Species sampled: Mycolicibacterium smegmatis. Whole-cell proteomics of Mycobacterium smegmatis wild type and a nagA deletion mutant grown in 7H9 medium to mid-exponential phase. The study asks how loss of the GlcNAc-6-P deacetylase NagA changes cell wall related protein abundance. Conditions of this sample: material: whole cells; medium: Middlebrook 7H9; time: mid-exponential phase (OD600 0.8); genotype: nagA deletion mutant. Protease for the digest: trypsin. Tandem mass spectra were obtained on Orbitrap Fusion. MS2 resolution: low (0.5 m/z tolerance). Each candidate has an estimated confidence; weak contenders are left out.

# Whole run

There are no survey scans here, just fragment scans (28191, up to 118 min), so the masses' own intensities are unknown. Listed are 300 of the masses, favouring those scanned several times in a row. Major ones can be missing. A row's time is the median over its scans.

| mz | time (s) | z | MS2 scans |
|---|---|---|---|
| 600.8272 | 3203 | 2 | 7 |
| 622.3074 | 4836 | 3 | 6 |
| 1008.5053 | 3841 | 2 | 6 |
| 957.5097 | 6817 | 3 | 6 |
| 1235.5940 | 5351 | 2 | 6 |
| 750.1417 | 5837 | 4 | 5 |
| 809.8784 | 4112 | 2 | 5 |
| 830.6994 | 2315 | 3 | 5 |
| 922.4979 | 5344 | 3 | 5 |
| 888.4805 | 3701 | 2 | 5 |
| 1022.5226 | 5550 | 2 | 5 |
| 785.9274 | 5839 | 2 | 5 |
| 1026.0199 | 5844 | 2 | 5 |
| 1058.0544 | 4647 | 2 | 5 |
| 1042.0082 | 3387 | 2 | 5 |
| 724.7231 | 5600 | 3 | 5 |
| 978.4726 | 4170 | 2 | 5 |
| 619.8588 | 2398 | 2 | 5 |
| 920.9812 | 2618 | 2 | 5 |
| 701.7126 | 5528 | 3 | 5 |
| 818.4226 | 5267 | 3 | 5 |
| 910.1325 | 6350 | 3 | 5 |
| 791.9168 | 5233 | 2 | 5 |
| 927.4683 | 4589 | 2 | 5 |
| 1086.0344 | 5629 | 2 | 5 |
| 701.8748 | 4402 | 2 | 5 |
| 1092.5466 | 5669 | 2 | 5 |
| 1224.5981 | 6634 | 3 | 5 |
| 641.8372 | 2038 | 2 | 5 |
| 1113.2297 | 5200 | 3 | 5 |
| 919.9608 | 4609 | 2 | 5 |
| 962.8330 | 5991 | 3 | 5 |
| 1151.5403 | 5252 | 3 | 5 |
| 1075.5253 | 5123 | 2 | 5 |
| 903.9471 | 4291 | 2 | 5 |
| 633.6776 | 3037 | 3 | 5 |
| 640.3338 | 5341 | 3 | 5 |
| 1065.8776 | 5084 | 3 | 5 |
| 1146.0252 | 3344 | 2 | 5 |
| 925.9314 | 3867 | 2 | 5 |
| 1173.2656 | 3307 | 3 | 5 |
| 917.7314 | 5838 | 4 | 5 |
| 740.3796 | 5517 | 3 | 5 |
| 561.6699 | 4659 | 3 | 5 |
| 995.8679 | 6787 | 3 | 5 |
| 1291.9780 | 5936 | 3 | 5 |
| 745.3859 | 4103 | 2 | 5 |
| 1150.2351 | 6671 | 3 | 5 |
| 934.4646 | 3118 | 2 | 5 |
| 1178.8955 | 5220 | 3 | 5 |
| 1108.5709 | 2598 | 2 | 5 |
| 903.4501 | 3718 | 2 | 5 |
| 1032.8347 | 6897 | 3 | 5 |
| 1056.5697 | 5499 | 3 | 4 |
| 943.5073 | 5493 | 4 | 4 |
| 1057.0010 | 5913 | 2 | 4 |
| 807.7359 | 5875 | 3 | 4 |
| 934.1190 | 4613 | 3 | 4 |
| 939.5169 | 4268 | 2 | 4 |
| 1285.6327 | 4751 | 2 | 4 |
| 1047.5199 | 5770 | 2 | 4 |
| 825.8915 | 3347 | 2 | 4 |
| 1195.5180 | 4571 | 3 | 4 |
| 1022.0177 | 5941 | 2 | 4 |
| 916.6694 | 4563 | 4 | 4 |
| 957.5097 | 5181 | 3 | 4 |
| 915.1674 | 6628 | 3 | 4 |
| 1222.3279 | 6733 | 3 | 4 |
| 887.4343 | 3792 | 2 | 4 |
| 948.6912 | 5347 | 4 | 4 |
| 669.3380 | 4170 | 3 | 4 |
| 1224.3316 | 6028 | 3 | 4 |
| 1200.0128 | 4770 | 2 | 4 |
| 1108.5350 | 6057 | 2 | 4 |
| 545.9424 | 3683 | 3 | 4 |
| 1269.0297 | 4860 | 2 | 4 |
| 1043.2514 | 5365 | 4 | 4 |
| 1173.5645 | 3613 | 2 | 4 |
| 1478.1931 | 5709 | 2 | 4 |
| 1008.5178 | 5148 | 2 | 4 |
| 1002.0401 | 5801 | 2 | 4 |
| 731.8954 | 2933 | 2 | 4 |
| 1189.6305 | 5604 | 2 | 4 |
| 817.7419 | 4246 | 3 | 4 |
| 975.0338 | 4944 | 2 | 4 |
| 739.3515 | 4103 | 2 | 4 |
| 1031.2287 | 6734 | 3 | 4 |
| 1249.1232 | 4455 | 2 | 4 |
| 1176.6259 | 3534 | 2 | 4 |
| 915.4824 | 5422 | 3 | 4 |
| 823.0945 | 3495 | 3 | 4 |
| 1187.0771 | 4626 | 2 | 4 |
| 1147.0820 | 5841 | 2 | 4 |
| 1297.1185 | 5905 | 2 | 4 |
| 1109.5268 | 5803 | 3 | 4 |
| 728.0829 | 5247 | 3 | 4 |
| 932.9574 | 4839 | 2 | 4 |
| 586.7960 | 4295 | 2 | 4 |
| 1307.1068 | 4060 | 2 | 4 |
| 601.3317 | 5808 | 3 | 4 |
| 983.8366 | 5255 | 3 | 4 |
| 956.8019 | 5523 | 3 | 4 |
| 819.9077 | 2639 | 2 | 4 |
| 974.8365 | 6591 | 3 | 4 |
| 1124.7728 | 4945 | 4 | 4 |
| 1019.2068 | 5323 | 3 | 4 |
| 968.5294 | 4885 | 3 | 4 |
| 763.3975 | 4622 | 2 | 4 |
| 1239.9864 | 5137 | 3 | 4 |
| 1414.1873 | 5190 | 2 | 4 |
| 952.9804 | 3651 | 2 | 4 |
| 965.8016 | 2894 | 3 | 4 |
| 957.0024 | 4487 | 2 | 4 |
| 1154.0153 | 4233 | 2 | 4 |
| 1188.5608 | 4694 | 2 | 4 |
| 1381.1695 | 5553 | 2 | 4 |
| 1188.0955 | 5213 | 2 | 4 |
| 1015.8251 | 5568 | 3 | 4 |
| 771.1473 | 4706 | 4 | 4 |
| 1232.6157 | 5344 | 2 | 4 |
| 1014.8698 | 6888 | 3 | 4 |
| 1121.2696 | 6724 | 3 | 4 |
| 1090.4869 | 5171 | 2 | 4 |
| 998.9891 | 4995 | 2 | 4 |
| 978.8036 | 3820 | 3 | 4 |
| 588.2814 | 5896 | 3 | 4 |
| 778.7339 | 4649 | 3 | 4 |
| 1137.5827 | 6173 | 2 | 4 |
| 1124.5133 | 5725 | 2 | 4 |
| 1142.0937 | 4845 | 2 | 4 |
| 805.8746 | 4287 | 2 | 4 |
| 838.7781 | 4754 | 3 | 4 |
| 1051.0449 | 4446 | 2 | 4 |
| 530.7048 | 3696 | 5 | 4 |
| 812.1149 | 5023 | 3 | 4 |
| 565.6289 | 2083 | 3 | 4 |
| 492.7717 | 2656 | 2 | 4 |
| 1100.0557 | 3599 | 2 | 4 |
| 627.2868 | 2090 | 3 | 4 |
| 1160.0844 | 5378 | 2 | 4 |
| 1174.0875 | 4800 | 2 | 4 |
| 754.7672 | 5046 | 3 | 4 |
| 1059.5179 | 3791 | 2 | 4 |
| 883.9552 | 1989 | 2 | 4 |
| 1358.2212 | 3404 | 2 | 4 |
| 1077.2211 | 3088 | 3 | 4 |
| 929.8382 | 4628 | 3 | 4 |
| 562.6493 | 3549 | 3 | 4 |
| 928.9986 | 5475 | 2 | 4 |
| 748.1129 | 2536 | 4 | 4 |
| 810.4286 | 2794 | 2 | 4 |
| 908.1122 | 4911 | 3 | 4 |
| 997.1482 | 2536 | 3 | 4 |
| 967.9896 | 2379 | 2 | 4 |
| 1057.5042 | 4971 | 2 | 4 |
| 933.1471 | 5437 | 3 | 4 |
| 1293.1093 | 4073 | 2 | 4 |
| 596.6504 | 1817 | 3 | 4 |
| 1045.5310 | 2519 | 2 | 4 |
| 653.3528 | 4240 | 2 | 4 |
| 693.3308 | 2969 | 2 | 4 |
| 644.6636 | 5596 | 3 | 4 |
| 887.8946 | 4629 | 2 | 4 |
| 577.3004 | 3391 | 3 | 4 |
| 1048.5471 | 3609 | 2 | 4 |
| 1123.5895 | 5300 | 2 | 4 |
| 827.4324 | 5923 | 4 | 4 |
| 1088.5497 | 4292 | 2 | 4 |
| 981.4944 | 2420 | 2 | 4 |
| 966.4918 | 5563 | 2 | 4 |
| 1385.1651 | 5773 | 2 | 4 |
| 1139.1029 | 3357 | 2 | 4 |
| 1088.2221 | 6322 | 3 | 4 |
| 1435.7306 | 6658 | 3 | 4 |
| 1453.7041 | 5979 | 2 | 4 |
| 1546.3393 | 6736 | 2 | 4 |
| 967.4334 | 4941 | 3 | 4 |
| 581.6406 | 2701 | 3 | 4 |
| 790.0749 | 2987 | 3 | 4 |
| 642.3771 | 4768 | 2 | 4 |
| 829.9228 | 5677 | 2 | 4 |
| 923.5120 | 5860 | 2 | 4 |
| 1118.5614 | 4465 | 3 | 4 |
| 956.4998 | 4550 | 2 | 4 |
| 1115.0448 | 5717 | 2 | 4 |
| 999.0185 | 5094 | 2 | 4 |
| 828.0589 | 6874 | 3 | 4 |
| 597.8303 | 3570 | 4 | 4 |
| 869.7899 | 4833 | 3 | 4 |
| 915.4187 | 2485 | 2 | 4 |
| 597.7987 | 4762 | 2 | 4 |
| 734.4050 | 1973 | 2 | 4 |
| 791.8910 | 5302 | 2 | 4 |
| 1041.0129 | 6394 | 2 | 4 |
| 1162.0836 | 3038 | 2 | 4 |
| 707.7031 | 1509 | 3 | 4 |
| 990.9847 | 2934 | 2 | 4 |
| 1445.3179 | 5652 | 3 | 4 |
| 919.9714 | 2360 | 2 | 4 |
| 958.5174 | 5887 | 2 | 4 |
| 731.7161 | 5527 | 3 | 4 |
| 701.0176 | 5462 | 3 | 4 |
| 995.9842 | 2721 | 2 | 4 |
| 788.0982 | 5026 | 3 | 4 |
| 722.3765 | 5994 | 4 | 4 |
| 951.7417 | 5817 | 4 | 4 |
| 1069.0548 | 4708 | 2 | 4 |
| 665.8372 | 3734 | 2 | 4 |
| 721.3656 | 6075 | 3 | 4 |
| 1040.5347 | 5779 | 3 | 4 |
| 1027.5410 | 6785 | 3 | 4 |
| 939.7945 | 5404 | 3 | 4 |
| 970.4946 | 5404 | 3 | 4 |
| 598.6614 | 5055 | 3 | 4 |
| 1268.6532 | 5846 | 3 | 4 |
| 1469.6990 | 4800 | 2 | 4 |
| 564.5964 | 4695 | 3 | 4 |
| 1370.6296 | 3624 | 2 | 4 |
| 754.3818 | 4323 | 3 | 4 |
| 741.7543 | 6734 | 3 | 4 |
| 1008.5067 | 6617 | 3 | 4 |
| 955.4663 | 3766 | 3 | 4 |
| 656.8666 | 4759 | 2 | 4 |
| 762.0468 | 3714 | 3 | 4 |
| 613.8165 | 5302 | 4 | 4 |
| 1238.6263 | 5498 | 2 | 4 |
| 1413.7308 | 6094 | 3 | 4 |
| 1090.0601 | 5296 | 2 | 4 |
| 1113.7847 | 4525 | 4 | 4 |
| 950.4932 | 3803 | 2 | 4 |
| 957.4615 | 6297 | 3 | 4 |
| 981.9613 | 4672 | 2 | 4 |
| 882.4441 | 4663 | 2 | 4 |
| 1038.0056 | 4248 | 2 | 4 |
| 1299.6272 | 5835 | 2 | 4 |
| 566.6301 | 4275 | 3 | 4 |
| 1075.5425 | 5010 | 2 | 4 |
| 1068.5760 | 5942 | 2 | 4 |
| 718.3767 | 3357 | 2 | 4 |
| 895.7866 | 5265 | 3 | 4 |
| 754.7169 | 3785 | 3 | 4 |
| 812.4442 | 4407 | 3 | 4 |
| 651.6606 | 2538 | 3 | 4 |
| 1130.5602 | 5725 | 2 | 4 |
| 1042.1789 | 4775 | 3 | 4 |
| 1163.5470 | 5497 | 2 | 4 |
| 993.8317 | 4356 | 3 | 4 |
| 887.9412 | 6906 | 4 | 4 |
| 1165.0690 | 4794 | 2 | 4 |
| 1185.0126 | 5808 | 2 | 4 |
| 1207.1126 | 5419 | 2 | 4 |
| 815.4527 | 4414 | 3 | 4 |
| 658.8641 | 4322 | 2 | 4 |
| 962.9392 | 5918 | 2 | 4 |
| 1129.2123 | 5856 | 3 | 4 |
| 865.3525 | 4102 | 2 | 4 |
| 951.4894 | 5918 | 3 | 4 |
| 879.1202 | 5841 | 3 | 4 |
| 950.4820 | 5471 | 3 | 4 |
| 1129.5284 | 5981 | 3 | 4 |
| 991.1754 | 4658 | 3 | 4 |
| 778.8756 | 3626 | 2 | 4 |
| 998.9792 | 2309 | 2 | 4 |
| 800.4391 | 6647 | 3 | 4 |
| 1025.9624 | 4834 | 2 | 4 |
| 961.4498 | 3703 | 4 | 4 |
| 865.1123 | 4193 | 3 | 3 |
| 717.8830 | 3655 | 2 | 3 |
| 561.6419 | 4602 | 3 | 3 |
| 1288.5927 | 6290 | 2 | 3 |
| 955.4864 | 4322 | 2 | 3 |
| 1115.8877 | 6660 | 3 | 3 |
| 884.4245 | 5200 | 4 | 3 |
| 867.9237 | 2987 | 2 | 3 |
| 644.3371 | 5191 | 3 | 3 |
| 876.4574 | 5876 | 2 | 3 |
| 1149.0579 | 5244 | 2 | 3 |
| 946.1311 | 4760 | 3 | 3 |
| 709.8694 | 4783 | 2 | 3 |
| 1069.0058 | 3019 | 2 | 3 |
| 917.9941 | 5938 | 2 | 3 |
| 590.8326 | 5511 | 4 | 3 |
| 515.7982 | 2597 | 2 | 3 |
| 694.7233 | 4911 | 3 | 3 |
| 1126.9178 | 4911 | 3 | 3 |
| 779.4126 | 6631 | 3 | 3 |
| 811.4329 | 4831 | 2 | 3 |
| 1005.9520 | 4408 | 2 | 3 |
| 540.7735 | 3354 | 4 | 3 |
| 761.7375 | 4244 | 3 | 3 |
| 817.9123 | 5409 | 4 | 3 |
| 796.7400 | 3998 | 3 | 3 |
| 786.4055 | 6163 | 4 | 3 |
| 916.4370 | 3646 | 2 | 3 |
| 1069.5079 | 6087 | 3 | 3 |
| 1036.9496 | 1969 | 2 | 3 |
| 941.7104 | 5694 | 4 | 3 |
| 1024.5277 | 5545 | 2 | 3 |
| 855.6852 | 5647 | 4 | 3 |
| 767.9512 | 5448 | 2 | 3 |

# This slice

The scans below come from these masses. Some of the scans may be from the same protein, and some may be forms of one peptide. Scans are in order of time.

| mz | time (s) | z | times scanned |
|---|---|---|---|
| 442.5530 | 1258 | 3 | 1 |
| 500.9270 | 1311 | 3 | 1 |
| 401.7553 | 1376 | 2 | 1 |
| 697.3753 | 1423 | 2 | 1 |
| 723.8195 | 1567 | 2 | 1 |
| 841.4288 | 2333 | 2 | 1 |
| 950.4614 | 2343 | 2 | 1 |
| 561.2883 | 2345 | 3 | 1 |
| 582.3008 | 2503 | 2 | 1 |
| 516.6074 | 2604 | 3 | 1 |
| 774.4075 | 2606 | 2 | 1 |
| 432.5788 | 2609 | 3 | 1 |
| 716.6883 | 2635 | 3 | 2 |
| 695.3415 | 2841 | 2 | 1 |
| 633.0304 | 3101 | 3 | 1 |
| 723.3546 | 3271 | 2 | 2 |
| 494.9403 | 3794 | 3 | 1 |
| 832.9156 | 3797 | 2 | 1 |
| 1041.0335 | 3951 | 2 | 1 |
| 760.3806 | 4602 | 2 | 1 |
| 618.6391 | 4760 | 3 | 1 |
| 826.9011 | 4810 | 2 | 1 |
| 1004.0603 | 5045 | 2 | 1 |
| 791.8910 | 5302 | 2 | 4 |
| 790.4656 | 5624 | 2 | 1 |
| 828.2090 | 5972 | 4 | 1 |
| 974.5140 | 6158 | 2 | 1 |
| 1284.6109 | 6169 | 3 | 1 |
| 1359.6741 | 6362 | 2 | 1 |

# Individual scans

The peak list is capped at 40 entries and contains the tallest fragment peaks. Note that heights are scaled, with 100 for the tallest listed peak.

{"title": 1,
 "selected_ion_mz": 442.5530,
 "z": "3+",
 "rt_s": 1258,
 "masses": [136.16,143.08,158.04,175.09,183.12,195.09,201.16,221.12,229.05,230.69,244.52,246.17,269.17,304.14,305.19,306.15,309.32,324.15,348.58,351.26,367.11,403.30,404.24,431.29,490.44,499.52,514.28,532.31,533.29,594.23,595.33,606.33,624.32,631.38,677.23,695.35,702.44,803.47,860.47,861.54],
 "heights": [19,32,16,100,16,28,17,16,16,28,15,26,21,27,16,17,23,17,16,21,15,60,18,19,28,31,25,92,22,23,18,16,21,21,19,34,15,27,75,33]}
Putative IDs:
- AAGEHGTAVEVER | almost certain
Marked peaks: 175.09 is y1; 304.14 is y2; 403.30 is y3; 532.31 is y4; 631.38 is y5; 702.44 is y6; 803.47 is y7; 860.47 is y8; 499.52 is y9^2; 143.08 is b2; 624.32 is b7; 695.35 is b8; 514.28 is y4-18; 490.44 is y9-18^2; 606.33 is b7-18; 404.24 is y3 13C; 533.29 is y4 13C; 861.54 is y8 13C

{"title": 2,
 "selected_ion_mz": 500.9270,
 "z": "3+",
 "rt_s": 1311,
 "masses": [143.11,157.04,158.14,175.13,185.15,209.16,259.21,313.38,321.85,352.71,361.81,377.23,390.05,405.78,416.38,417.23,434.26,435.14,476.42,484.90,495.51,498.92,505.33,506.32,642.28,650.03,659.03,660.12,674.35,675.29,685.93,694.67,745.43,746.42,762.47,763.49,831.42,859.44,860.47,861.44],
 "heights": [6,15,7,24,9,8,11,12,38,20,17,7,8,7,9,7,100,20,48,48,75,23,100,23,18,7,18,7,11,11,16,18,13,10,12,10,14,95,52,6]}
Putative IDs:
- LAFRGEANHAGTTR | almost certain
Marked peaks: 175.13 is y1; 377.23 is y3; 434.26 is y4; 505.33 is y5; 642.28 is y6; 321.85 is y6^2; 659.03 is y12^2; 694.67 is y13^2; 185.15 is b2; 674.35 is b6; 745.43 is b7; 859.44 is b8; 498.92 is b9^2; 259.21 is y2-17; 650.03 is y12-18^2; 157.04 is y1-18 or a2; 435.14 is y4 13C; 506.32 is y5 13C; 860.47 is b8 13C

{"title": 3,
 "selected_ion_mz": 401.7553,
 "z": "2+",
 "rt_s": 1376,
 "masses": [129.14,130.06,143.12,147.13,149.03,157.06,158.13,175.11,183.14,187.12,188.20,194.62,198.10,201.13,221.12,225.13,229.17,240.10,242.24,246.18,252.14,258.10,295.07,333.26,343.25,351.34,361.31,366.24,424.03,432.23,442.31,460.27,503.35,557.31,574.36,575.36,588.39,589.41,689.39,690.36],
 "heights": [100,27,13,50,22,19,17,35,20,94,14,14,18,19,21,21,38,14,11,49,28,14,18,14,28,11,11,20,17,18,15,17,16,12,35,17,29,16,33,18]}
Putative IDs:
- TLKVDVK | almost certain
Marked peaks: 147.13 is y1; 246.18 is y2; 361.31 is y3; 460.27 is y4; 588.39 is y5; 351.34 is y6^2; 343.25 is b3; 442.31 is b4; 557.31 is b5; 129.14 is y1-18; 187.12 is a2

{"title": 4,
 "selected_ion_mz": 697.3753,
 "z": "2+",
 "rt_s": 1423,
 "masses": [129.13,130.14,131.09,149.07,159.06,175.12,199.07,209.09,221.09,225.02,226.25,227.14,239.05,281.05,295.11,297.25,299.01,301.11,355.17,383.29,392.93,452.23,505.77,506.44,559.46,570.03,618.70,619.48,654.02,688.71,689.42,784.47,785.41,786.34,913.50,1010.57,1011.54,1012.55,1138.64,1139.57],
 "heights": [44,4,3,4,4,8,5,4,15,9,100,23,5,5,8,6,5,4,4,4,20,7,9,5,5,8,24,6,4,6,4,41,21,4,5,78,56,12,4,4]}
Putative IDs:
- SAPKPEPGAPLSSR | almost certain
Marked peaks: 175.12 is y1; 559.46 is y5; 784.47 is y8; 392.93 is y8^2; 913.50 is y9; 1010.57 is y10; 505.77 is y10^2; 1138.64 is y11; 570.03 is y11^2; 618.70 is y12^2; 654.02 is y13^2; 159.06 is b2; 689.42 is b7-18; 785.41 is y8 13C; 1011.54 is y10 13C

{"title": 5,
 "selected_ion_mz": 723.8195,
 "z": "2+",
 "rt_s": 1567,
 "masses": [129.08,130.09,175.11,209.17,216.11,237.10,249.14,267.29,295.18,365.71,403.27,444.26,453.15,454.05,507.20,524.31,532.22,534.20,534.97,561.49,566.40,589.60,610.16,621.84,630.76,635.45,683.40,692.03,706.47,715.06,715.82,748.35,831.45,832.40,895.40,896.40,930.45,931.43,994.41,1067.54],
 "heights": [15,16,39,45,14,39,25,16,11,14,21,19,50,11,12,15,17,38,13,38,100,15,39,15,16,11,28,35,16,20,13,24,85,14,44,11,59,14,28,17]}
Putative IDs:
- WEHVM(ox)SEEVER | almost certain
Marked peaks: 175.11 is y1; 403.27 is y3; 532.22 is y4; 748.35 is y6; 895.40 is y7; 994.41 is y8; 566.40 is y9^2; 630.76 is y10^2; 453.15 is b3; 365.71 is y6-18^2; 621.84 is y10-18^2; 534.20 is b4-18; 524.31 is a4; 715.06 is parent-18^2; 454.05 is b3 13C; 896.40 is y7 13C

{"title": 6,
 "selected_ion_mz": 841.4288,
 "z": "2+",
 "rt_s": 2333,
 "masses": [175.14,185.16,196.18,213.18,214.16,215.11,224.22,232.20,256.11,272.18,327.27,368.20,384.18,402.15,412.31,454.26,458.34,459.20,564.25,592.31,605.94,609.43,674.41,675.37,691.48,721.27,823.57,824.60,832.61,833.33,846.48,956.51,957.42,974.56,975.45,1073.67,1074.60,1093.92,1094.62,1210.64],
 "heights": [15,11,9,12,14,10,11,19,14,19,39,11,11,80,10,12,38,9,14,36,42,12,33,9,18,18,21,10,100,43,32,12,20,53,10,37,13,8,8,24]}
Putative IDs:
- QLTEHVQGDTDLIGR | almost certain
Marked peaks: 175.14 is y1; 232.20 is y2; 458.34 is y4; 674.41 is y6; 846.48 is y8; 974.56 is y9; 1073.67 is y10; 1210.64 is y11; 605.94 is y11^2; 609.43 is b5; 327.27 is y3-18; 956.51 is y9-18; 957.42 is y9-17; 224.22 is b2-18; 454.26 is b4-18; 592.31 is b5-17; 691.48 is b6-17; 214.16 is a2 or y2-18; 832.61 is parent-18^2; 833.33 is parent-17^2; 459.20 is y4 13C; 675.37 is y6 13C; 975.45 is y9 13C; 1074.60 is y10 13C

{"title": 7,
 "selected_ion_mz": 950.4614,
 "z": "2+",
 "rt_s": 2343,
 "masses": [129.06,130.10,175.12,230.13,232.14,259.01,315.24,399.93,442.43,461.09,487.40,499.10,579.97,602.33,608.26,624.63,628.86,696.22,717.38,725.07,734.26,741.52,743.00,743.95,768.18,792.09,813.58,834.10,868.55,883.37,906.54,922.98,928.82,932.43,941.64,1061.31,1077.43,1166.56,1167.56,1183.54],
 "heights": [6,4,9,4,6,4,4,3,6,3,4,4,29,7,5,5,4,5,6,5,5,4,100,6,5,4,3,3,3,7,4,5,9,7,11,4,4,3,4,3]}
Putative IDs:
- TAGADPNDLGRDDTVLNR | highly likely
Marked peaks: 175.12 is y1; 602.33 is y5; 717.38 is y6; 579.97 is y10^2; 743.00 is y13^2; 230.13 is b3; 1183.54 is b12; 1166.56 is b12-17; 941.64 is parent-18^2

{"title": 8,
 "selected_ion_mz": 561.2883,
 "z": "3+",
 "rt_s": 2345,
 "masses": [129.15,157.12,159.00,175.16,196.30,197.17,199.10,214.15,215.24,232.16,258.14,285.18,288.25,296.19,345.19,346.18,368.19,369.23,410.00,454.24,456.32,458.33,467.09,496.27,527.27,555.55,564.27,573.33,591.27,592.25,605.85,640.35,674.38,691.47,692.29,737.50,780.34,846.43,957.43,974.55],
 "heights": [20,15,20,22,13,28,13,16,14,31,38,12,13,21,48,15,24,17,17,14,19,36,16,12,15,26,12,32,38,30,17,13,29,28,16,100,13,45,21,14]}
Same neutral mass as scan 6, in a different charge state and at about the same time. The peaks in common include that scan's y1, y2, y4, y6, y8, y9 and y11^2.
Putative IDs:
- QLTEHVQGDTDLIGR | almost certain
Marked peaks: 175.16 is y1; 232.16 is y2; 345.19 is y3; 458.33 is y4; 573.33 is y5; 674.38 is y6; 846.43 is y8; 974.55 is y9; 605.85 is y11^2; 157.12 is y1-18; 957.43 is y9-17; 454.24 is b4-18; 591.27 is b5-18; 214.15 is a2 or y2-18

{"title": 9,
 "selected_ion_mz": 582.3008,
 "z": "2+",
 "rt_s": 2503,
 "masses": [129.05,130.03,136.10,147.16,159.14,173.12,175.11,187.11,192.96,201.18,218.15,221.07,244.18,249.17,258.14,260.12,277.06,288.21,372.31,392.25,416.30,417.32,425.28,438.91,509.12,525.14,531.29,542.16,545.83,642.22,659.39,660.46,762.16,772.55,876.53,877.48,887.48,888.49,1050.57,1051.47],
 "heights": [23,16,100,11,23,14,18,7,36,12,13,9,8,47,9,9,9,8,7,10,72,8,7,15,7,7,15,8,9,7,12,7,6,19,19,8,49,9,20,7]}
Putative IDs:
- IYDLQDPTAK | almost certain
Marked peaks: 147.16 is y1; 218.15 is y2; 416.30 is y4; 531.29 is y5; 659.39 is y6; 772.55 is y7; 887.48 is y8; 1050.57 is y9; 277.06 is b2; 392.25 is b3; 201.18 is y2-17; 642.22 is y6-17; 249.17 is a2; 136.10 is Y immonium; 417.32 is y4 13C; 660.46 is y6 13C; 888.49 is y8 13C; 1051.47 is y9 13C

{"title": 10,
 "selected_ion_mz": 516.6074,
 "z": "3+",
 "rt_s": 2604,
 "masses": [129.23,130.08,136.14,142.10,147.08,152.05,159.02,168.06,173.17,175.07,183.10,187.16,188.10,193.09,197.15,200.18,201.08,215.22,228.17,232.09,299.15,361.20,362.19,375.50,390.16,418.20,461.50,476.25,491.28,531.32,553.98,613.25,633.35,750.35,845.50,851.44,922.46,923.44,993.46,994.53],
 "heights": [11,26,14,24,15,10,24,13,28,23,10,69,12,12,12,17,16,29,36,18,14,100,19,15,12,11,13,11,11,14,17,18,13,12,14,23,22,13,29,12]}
Putative IDs:
- LTLNIAATHHDWR | almost certain
Marked peaks: 175.07 is y1; 361.20 is y2; 476.25 is y3; 613.25 is y4; 750.35 is y5; 851.44 is y6; 922.46 is y7; 993.46 is y8; 553.98 is y9^2; 215.22 is b2; 197.15 is b2-18; 187.16 is a2; 159.02 is W immonium; 362.19 is y2 13C; 923.44 is y7 13C; 994.53 is y8 13C

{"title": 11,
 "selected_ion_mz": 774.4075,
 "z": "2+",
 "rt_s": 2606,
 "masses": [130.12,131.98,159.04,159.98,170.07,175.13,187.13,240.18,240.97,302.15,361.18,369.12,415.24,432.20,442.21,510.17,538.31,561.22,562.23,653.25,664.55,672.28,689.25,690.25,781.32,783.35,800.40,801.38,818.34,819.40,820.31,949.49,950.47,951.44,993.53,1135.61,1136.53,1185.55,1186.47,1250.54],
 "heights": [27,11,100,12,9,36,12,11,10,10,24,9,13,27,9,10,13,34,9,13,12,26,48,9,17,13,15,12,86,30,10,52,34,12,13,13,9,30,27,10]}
The same neutral mass as scan 10, at another charge and at about the same time. Shared peaks include scan 10's y1, y2 and y8.
Putative IDs:
- LTLNIAATHHDWR | highly likely
Marked peaks: 175.13 is y1; 361.18 is y2; 993.53 is y8; 442.21 is b4; 538.31 is b5-17; 781.32 is b8-17; 187.13 is a2; 159.04 is W immonium

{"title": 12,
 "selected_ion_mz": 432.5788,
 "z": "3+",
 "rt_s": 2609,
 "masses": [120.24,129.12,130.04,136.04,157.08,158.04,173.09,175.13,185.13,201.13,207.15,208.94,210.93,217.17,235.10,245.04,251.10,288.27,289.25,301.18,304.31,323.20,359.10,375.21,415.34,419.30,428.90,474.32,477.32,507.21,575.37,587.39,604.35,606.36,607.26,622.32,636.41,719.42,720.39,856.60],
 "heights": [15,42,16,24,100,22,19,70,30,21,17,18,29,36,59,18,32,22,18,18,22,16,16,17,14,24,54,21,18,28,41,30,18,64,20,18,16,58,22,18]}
Putative IDs:
- AIASPHLVAFNR | almost certain
Marked peaks: 175.13 is y1; 507.21 is y4; 606.36 is y5; 719.42 is y6; 856.60 is y7; 428.90 is y7^2; 477.32 is y8^2; 185.13 is b2; 157.08 is y1-18 or a2; 607.26 is y5 13C; 720.39 is y6 13C

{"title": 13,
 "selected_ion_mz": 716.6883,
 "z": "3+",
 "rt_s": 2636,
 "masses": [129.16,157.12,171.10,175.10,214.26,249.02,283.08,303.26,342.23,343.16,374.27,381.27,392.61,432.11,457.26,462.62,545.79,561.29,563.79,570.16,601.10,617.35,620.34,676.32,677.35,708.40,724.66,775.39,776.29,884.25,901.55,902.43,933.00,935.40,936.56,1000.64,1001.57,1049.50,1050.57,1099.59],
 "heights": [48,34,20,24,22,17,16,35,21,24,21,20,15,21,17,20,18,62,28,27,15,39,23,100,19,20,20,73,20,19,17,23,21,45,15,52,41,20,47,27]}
Putative IDs:
- GVQPTHPIAVVNC(cam)VDEEGAR | almost certain
Marked peaks: 175.10 is y1; 303.26 is y3; 432.11 is y4; 561.29 is y5; 676.32 is y6; 775.39 is y7; 935.40 is y8; 1049.50 is y9; 884.25 is y16^2; 157.12 is b2; 620.34 is b6; 901.55 is b9; 1000.64 is b10; 1099.59 is b11; 129.16 is a2; 677.35 is y6 13C; 776.29 is y7 13C; 936.56 is y8 13C; 1001.57 is b10 13C

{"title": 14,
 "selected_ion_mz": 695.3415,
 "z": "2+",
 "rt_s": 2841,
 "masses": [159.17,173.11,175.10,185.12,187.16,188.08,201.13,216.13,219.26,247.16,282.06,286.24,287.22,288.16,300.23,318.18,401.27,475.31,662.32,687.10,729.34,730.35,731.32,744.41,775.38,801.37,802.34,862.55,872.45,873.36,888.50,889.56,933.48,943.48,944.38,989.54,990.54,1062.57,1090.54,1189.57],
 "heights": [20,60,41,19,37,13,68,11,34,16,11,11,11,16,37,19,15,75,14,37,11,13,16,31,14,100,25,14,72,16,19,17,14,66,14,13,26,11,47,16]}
Putative IDs:
- SIVFAAGGPDGGADR | almost certain
Marked peaks: 175.10 is y1; 475.31 is y5; 744.41 is y8; 801.37 is y9; 872.45 is y10; 943.48 is y11; 1090.54 is y12; 1189.57 is y13; 201.13 is b2; 300.23 is b3; 173.11 is a2; 401.27 is y9^2 or y4-17; 802.34 is y9 13C; 873.36 is y10 13C; 944.38 is y11 13C

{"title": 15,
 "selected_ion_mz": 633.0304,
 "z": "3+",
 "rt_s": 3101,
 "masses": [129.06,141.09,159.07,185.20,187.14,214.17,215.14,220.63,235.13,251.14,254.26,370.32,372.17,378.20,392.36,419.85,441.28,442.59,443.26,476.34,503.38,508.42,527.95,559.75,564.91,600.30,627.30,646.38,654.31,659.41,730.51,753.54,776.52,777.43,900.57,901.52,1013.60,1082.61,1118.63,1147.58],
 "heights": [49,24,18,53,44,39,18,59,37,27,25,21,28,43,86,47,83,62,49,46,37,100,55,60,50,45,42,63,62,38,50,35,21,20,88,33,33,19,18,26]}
Putative IDs:
- RLVYGGHTIGLALAQATR | highly likely
Marked peaks: 659.41 is y6; 730.51 is y7; 900.57 is y9; 1013.60 is y10; 185.20 is b3^2; 646.38 is b6; 392.36 is b7^2; 527.95 is b10^2; 129.06 is a1; 627.30 is parent-18^3; 901.52 is y9 13C

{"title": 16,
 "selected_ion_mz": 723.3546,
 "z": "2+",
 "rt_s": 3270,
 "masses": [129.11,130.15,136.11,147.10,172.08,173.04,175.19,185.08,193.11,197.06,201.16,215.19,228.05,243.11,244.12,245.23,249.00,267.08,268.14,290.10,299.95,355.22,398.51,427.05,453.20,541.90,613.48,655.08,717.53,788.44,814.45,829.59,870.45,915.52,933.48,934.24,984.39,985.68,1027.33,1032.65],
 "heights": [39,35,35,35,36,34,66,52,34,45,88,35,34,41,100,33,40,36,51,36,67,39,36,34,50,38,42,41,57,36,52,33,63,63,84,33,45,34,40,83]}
Putative IDs:
- LNGEPFAVAAADDR | highly likely
Marked peaks: 175.19 is y1; 290.10 is y2; 717.53 is y7; 788.44 is y8; 1032.65 is y10; 228.05 is b2

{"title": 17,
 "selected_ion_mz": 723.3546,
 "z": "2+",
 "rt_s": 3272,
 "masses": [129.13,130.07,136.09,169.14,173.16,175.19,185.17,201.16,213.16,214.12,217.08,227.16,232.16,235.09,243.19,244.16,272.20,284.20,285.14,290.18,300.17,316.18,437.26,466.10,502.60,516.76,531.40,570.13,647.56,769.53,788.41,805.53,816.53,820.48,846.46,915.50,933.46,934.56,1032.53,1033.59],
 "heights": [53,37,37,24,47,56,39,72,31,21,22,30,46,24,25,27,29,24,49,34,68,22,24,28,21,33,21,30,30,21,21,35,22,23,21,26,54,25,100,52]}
Same precursor as scan 16 and at about the same time. The peaks in common include that scan's y1, y2, y8 and y10.
Putative IDs:
- LNGEPFAVAAADDR | highly likely
Marked peaks: 175.19 is y1; 290.18 is y2; 788.41 is y8; 1032.53 is y10; 516.76 is y10^2; 285.14 is b3; 272.20 is y2-18; 1033.59 is y10 13C

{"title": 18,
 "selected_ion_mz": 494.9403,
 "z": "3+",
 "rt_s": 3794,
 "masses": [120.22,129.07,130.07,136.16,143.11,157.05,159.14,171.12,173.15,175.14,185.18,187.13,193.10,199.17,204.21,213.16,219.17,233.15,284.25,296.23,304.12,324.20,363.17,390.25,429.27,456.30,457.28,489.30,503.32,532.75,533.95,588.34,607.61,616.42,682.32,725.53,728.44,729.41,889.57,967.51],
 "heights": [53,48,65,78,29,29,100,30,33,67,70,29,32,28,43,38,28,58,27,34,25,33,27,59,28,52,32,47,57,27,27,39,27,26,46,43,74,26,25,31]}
Putative IDs:
- IGVFVELHVEQGR | almost certain
Marked peaks: 175.14 is y1; 489.30 is y4; 588.34 is y5; 725.53 is y6; 363.17 is y6^2; 967.51 is y8; 607.61 is y10^2; 171.12 is b2; 157.05 is y1-18; 143.11 is a2; 120.22 is F immonium

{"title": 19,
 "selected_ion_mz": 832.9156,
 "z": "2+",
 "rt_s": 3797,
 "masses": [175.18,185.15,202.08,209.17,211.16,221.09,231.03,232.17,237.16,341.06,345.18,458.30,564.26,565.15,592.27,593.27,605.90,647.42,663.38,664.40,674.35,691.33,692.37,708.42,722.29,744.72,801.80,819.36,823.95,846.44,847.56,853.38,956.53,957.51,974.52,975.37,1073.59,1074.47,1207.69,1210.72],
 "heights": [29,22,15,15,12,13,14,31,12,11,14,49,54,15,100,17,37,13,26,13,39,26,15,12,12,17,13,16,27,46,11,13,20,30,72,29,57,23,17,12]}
Against scan 6, the neutral mass is about 17.03 Da lighter. Shared peaks include scan 6's y2, y4, y6, y8, y9, y10, y11 and y11^2. Moved by the same mass: that scan's b5 to 592.27.
Putative IDs:
- (pyro)-QLTEHVQGDTDLIGR | almost certain
Marked peaks: 175.18 is y1; 232.17 is y2; 345.18 is y3; 458.30 is y4; 674.35 is y6; 846.44 is y8; 974.52 is y9; 1073.59 is y10; 1210.72 is y11; 605.90 is y11^2; 592.27 is b5; 691.33 is b6; 819.36 is b7; 956.53 is y9-18; 957.51 is y9-17; 564.26 is a5; 663.38 is a6; 823.95 is parent-18^2; 593.27 is b5 13C; 692.37 is b6 13C; 847.56 is y8 13C; 975.37 is y9 13C

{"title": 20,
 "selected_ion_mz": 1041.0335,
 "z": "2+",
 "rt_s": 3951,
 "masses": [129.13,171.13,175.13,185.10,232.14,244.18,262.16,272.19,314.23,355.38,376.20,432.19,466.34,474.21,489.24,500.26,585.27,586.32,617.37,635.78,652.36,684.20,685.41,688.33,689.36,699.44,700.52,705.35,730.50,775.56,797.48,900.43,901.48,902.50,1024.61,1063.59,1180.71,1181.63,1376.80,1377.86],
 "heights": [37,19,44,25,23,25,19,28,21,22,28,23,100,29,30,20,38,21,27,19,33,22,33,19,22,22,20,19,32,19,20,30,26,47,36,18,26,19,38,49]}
Putative IDs:
- GLTTM(ox)NAPVGVATSIWPHGR | highly likely
Marked peaks: 175.13 is y1; 232.14 is y2; 466.34 is y4; 652.36 is y5; 1024.61 is y9; 1180.71 is y11; 1376.80 is y13; 689.36 is y13^2; 171.13 is b2; 272.19 is b3; 705.35 is b7; 901.48 is b9; 617.37 is b6-17; 688.33 is b7-17; 244.18 is a3; 1181.63 is y11 13C

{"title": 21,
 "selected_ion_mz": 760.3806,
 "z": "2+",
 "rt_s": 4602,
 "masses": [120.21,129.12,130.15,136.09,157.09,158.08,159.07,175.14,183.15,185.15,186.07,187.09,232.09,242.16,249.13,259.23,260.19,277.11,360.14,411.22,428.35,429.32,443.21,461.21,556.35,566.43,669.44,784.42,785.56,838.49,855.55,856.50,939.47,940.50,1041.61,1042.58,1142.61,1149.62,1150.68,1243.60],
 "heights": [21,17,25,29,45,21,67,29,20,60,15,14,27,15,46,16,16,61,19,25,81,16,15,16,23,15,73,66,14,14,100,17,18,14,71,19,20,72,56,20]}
Putative IDs:
- FETTWADLQPVGR | almost certain
Marked peaks: 175.14 is y1; 232.09 is y2; 428.35 is y4; 556.35 is y5; 669.44 is y6; 784.42 is y7; 855.55 is y8; 1041.61 is y9; 1142.61 is y10; 1243.60 is y11; 277.11 is b2; 157.09 is y1-18; 411.22 is y4-17; 838.49 is y8-17; 259.23 is b2-18; 360.14 is b3-18; 461.21 is b4-18; 249.13 is a2; 159.07 is W immonium; 429.32 is y4 13C; 785.56 is y7 13C; 856.50 is y8 13C; 1042.58 is y9 13C

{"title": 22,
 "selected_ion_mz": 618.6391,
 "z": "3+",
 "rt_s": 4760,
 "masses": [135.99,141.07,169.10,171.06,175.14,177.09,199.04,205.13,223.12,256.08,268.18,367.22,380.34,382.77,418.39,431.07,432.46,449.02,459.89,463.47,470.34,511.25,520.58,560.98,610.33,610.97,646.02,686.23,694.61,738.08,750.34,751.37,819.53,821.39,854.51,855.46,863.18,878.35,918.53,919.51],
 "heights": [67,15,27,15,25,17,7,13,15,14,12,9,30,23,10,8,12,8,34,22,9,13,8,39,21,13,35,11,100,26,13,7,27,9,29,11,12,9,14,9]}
Putative IDs:
- ESYSPAVVFDEALRDR | almost certain
Marked peaks: 175.14 is y1; 511.25 is y8^2; 560.98 is y9^2; 610.33 is y10^2; 646.02 is y11^2; 431.07 is y11^3; 694.61 is y12^2; 463.47 is y12^3; 738.08 is y13^2; 819.53 is y14^2; 863.18 is y15^2; 199.04 is b2-18; 380.34 is b3 or y6^2; 135.99 is Y immonium

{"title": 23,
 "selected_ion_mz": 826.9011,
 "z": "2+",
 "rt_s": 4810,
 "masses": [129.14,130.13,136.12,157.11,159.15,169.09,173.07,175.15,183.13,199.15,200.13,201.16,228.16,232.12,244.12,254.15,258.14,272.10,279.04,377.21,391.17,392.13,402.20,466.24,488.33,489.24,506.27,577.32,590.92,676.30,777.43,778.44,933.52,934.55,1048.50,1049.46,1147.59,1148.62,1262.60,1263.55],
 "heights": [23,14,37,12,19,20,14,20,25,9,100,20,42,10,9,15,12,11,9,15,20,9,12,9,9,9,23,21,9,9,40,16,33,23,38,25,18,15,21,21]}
Putative IDs:
- NLYDVDGVTVAEAMR | almost certain
Marked peaks: 175.15 is y1; 377.21 is y3; 577.32 is y5; 676.30 is y6; 777.43 is y7; 933.52 is y9; 1048.50 is y10; 1262.60 is y12; 228.16 is b2; 391.17 is b3; 157.11 is y1-18; 200.13 is a2; 488.33 is b4-18 or y4-18; 489.24 is b4-17 or y4-17; 506.27 is y4 or b4; 1147.59 is y11 or b11; 136.12 is Y immonium; 778.44 is y7 13C; 934.55 is y9 13C; 1049.46 is y10 13C; 1263.55 is y12 13C

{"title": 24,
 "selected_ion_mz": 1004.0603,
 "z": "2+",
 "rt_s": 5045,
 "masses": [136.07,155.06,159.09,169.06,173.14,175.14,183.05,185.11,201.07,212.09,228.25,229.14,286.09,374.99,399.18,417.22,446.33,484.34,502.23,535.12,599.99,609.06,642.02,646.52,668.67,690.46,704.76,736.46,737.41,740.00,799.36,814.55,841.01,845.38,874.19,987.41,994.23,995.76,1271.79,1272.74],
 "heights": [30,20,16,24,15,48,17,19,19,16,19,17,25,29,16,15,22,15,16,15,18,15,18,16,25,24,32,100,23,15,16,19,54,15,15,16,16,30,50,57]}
Putative IDs:
- LVDRHDPTLAFAAAVLAAR | highly likely
Marked peaks: 175.14 is y1; 1271.79 is y13; 484.34 is b4; 736.46 is b6; 704.76 is b13^2; 740.00 is b14^2; 228.25 is y2-18; 185.11 is a2; 737.41 is b6 13C

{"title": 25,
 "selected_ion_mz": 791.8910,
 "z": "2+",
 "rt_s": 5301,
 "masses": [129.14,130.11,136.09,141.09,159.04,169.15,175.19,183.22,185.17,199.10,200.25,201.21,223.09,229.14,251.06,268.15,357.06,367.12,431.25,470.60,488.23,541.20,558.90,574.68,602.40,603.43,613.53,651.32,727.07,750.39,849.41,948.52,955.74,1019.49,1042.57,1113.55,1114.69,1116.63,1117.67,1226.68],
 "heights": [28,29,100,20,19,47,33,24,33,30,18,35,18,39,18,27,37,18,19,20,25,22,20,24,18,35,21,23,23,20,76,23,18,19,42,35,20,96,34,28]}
Compared with scan 22, this peptide measures about 271.13 Da lighter. The peaks in common include scan 22's y1. Shifted by that mass, divided by the ion's charge: that scan's y12^2 to 558.90 (y10^2 here), y13^2 to 602.40 (y11^2 here).
Putative IDs:
- ESYSPAVVFDEALR | almost certain
Marked peaks: 175.19 is y1; 488.23 is y4; 603.43 is y5; 750.39 is y6; 849.41 is y7; 948.52 is y8; 1019.49 is y9; 1116.63 is y10; 558.90 is y10^2; 602.40 is y11^2; 199.10 is b2-18; 136.09 is Y immonium; 1117.67 is y10 13C

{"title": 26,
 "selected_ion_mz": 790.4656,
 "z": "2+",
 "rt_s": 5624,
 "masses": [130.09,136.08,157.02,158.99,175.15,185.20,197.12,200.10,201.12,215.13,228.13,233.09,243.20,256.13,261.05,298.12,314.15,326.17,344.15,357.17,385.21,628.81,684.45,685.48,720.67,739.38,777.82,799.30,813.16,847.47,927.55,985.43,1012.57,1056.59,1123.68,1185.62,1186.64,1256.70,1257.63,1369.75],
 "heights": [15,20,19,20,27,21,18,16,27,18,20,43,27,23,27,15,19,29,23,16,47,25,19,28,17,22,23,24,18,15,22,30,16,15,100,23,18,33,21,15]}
Putative IDs:
- LTELPVGMPVAVVVR | highly likely
Marked peaks: 175.15 is y1; 739.38 is y7; 927.55 is y9; 1123.68 is y11; 215.13 is b2; 344.15 is b3; 157.02 is y1-18; 256.13 is y2-18; 197.12 is b2-18; 326.17 is b3-18

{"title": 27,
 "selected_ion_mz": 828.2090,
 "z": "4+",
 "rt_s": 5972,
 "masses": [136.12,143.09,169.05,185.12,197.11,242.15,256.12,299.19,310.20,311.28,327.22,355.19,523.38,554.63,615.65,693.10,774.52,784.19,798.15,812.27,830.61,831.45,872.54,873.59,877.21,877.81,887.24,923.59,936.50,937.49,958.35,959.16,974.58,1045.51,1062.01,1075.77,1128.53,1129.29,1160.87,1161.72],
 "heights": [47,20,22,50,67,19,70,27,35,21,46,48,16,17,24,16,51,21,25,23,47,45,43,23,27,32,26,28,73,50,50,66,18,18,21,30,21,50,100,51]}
Putative IDs:
- LAAVLGGVPVLPTGAGHDAGILSAHVPSAM(ox)LFVR | highly likely
Marked peaks: 936.50 is y8; 1062.01 is y21^2; 1160.87 is y23^2; 185.12 is b2; 256.12 is b3; 355.19 is b4; 1129.29 is b25-18^2; 937.49 is y8 13C

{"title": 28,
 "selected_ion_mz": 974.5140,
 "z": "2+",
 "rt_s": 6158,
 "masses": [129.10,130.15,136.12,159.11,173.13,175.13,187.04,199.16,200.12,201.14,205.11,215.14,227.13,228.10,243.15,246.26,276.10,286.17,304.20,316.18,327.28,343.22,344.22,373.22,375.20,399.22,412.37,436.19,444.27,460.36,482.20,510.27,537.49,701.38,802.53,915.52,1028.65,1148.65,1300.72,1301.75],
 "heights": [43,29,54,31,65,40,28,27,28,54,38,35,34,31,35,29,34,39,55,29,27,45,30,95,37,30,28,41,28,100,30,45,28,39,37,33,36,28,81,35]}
Putative IDs:
- FGVAC(cam)IGSQLLTGALSPEK | almost certain
Marked peaks: 373.22 is y3; 460.36 is y4; 701.38 is y7; 802.53 is y8; 915.52 is y9; 1028.65 is y10; 1300.72 is y13; 205.11 is b2; 304.20 is b3; 375.20 is b4; 129.10 is y1-18; 187.04 is b2-18; 286.17 is b3-18; 276.10 is y2 or a3; 1301.75 is y13 13C

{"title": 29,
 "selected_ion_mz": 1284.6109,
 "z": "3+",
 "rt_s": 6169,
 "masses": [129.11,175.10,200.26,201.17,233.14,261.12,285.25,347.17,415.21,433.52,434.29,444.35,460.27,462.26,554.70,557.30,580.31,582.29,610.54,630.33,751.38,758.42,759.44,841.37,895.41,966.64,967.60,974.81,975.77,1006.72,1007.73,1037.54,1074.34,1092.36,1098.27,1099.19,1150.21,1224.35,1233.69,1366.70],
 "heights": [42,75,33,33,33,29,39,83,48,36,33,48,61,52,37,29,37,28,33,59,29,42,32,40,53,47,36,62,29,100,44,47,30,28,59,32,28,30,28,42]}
Putative IDs:
- SGGPYFDDLAVGQVFDTAPSM(ox)TLTEGAAAAHQAVIGDR | highly likely
Marked peaks: 175.10 is y1; 347.17 is y3; 460.27 is y4; 630.33 is y6; 758.42 is y7; 895.41 is y8; 966.64 is y9; 1037.54 is y10; 1006.72 is y20^2; 1092.36 is y22^2; 1150.21 is y23^2; 462.26 is b5; 967.60 is y9 13C

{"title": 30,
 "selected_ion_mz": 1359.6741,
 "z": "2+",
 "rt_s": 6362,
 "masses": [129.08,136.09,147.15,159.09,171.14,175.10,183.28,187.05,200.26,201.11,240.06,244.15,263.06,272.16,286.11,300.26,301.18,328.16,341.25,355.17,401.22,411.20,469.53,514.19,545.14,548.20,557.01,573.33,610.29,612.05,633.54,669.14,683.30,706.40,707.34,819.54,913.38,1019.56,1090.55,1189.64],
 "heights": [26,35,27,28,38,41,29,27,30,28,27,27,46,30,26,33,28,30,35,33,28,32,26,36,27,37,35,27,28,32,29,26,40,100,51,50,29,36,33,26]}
Putative IDs:
- VYVADYSGQVNAFDVAAELPALYSR | highly likely
Marked peaks: 175.10 is y1; 706.40 is y6; 819.54 is y7; 1019.56 is y9; 1090.55 is y10; 1189.64 is y11; 263.06 is b2; 548.20 is b5; 244.15 is y2-18; 683.30 is a6; 136.09 is Y immonium; 707.34 is y6 13C

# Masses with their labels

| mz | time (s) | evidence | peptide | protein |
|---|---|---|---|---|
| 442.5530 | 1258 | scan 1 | AAGEHGTAVEVER | N-carbamoyl-L-amino acid hydrolase (A0QRN4) |
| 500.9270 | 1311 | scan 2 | LAFRGEANHAGTTR | N-carbamoyl-L-amino acid hydrolase (A0QRN4) |
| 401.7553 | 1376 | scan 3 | TLKVDVK | rplD |
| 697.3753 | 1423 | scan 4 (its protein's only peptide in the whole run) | SAPKPEPGAPLSSR | Homotrimeric NAD(P)H:flavin mononucleotide oxidoreductase (A0QZA6) (rests on one peptide) |
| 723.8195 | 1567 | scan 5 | WEHVM(ox)SEEVER | ideR |
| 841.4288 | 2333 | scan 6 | QLTEHVQGDTDLIGR | ideR |
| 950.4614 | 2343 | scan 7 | TAGADPNDLGRDDTVLNR | N-carbamoyl-L-amino acid hydrolase (A0QRN4) |
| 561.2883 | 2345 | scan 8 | QLTEHVQGDTDLIGR | ideR |
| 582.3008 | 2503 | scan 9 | IYDLQDPTAK | trpS |
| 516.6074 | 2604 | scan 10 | LTLNIAATHHDWR | P40 protein (A0QP38) |
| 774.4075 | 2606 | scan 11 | LTLNIAATHHDWR | P40 protein (A0QP38) |
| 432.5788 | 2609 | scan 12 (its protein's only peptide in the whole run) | AIASPHLVAFNR | Transcriptional regulator IclR (I7FFB9) (rests on one peptide) |
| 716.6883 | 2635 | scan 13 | GVQPTHPIAVVNC(cam)VDEEGAR | N-carbamoyl-L-amino acid hydrolase (A0QRN4) |
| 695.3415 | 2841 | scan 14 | SIVFAAGGPDGGADR | P40 protein (A0QP38) |
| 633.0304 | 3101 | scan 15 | RLVYGGHTIGLALAQATR | P40 protein (A0QP38) |
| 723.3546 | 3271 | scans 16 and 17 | LNGEPFAVAAADDR | MSMEG_5308 |
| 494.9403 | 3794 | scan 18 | IGVFVELHVEQGR | N-carbamoyl-L-amino acid hydrolase (A0QRN4) |
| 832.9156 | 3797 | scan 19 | (pyro)-QLTEHVQGDTDLIGR | ideR |
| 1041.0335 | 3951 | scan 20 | GLTTM(ox)NAPVGVATSIWPHGR | N-carbamoyl-L-amino acid hydrolase (A0QRN4) |
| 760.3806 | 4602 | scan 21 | FETTWADLQPVGR | N-carbamoyl-L-amino acid hydrolase (A0QRN4) |
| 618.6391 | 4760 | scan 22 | ESYSPAVVFDEALRDR | N-carbamoyl-L-amino acid hydrolase (A0QRN4) |
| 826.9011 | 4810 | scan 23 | NLYDVDGVTVAEAMR | N-carbamoyl-L-amino acid hydrolase (A0QRN4) |
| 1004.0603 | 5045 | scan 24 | LVDRHDPTLAFAAAVLAAR | N-carbamoyl-L-amino acid hydrolase (A0QRN4) |
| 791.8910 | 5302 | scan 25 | ESYSPAVVFDEALR | N-carbamoyl-L-amino acid hydrolase (A0QRN4) |
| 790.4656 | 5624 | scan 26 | LTELPVGMPVAVVVR | ideR |
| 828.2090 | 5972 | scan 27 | LAAVLGGVPVLPTGAGHDAGILSAHVPSAM(ox)LFVR | N-carbamoyl-L-amino acid hydrolase (A0QRN4) |
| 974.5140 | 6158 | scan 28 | FGVAC(cam)IGSQLLTGALSPEK | N-carbamoyl-L-amino acid hydrolase (A0QRN4) |
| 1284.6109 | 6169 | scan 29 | SGGPYFDDLAVGQVFDTAPSM(ox)TLTEGAAAAHQAVIGDR | P40 protein (A0QP38) |
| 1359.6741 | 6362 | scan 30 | VYVADYSGQVNAFDVAAELPALYSR | MSMEG_5308 |

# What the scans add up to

- Scans 1, 2, 7, 13, 18, 20, 21, 22, 23, 24, 25, 27 and 28: 13 peptides of N-carbamoyl-L-amino acid hydrolase (MSMEG_1180, A0QRN4). These scans cover residues 8-20, 109-147, 150-215, 218-250 and 307-369 of its 404 residues.
- Scans 5, 6, 8, 19 and 26: 3 peptides of Iron-dependent repressor IdeR (ideR, I7G7B5). These scans cover residues 104-114 and 154-183 of its 230 residues.
- Scans 10, 11, 14, 15 and 29: 4 peptides of P40 protein (MSMEG_0261, A0QP38). These scans cover residues 8-45, 226-238, 243-260 and 304-318 of its 330 residues.
- Scans 16, 17 and 30: 2 peptides of Seven-bladed beta-propeller protein MSMEG_5308 (MSMEG_5308, A0R316). These scans cover residues 91-104 and 324-348 of its 368 residues.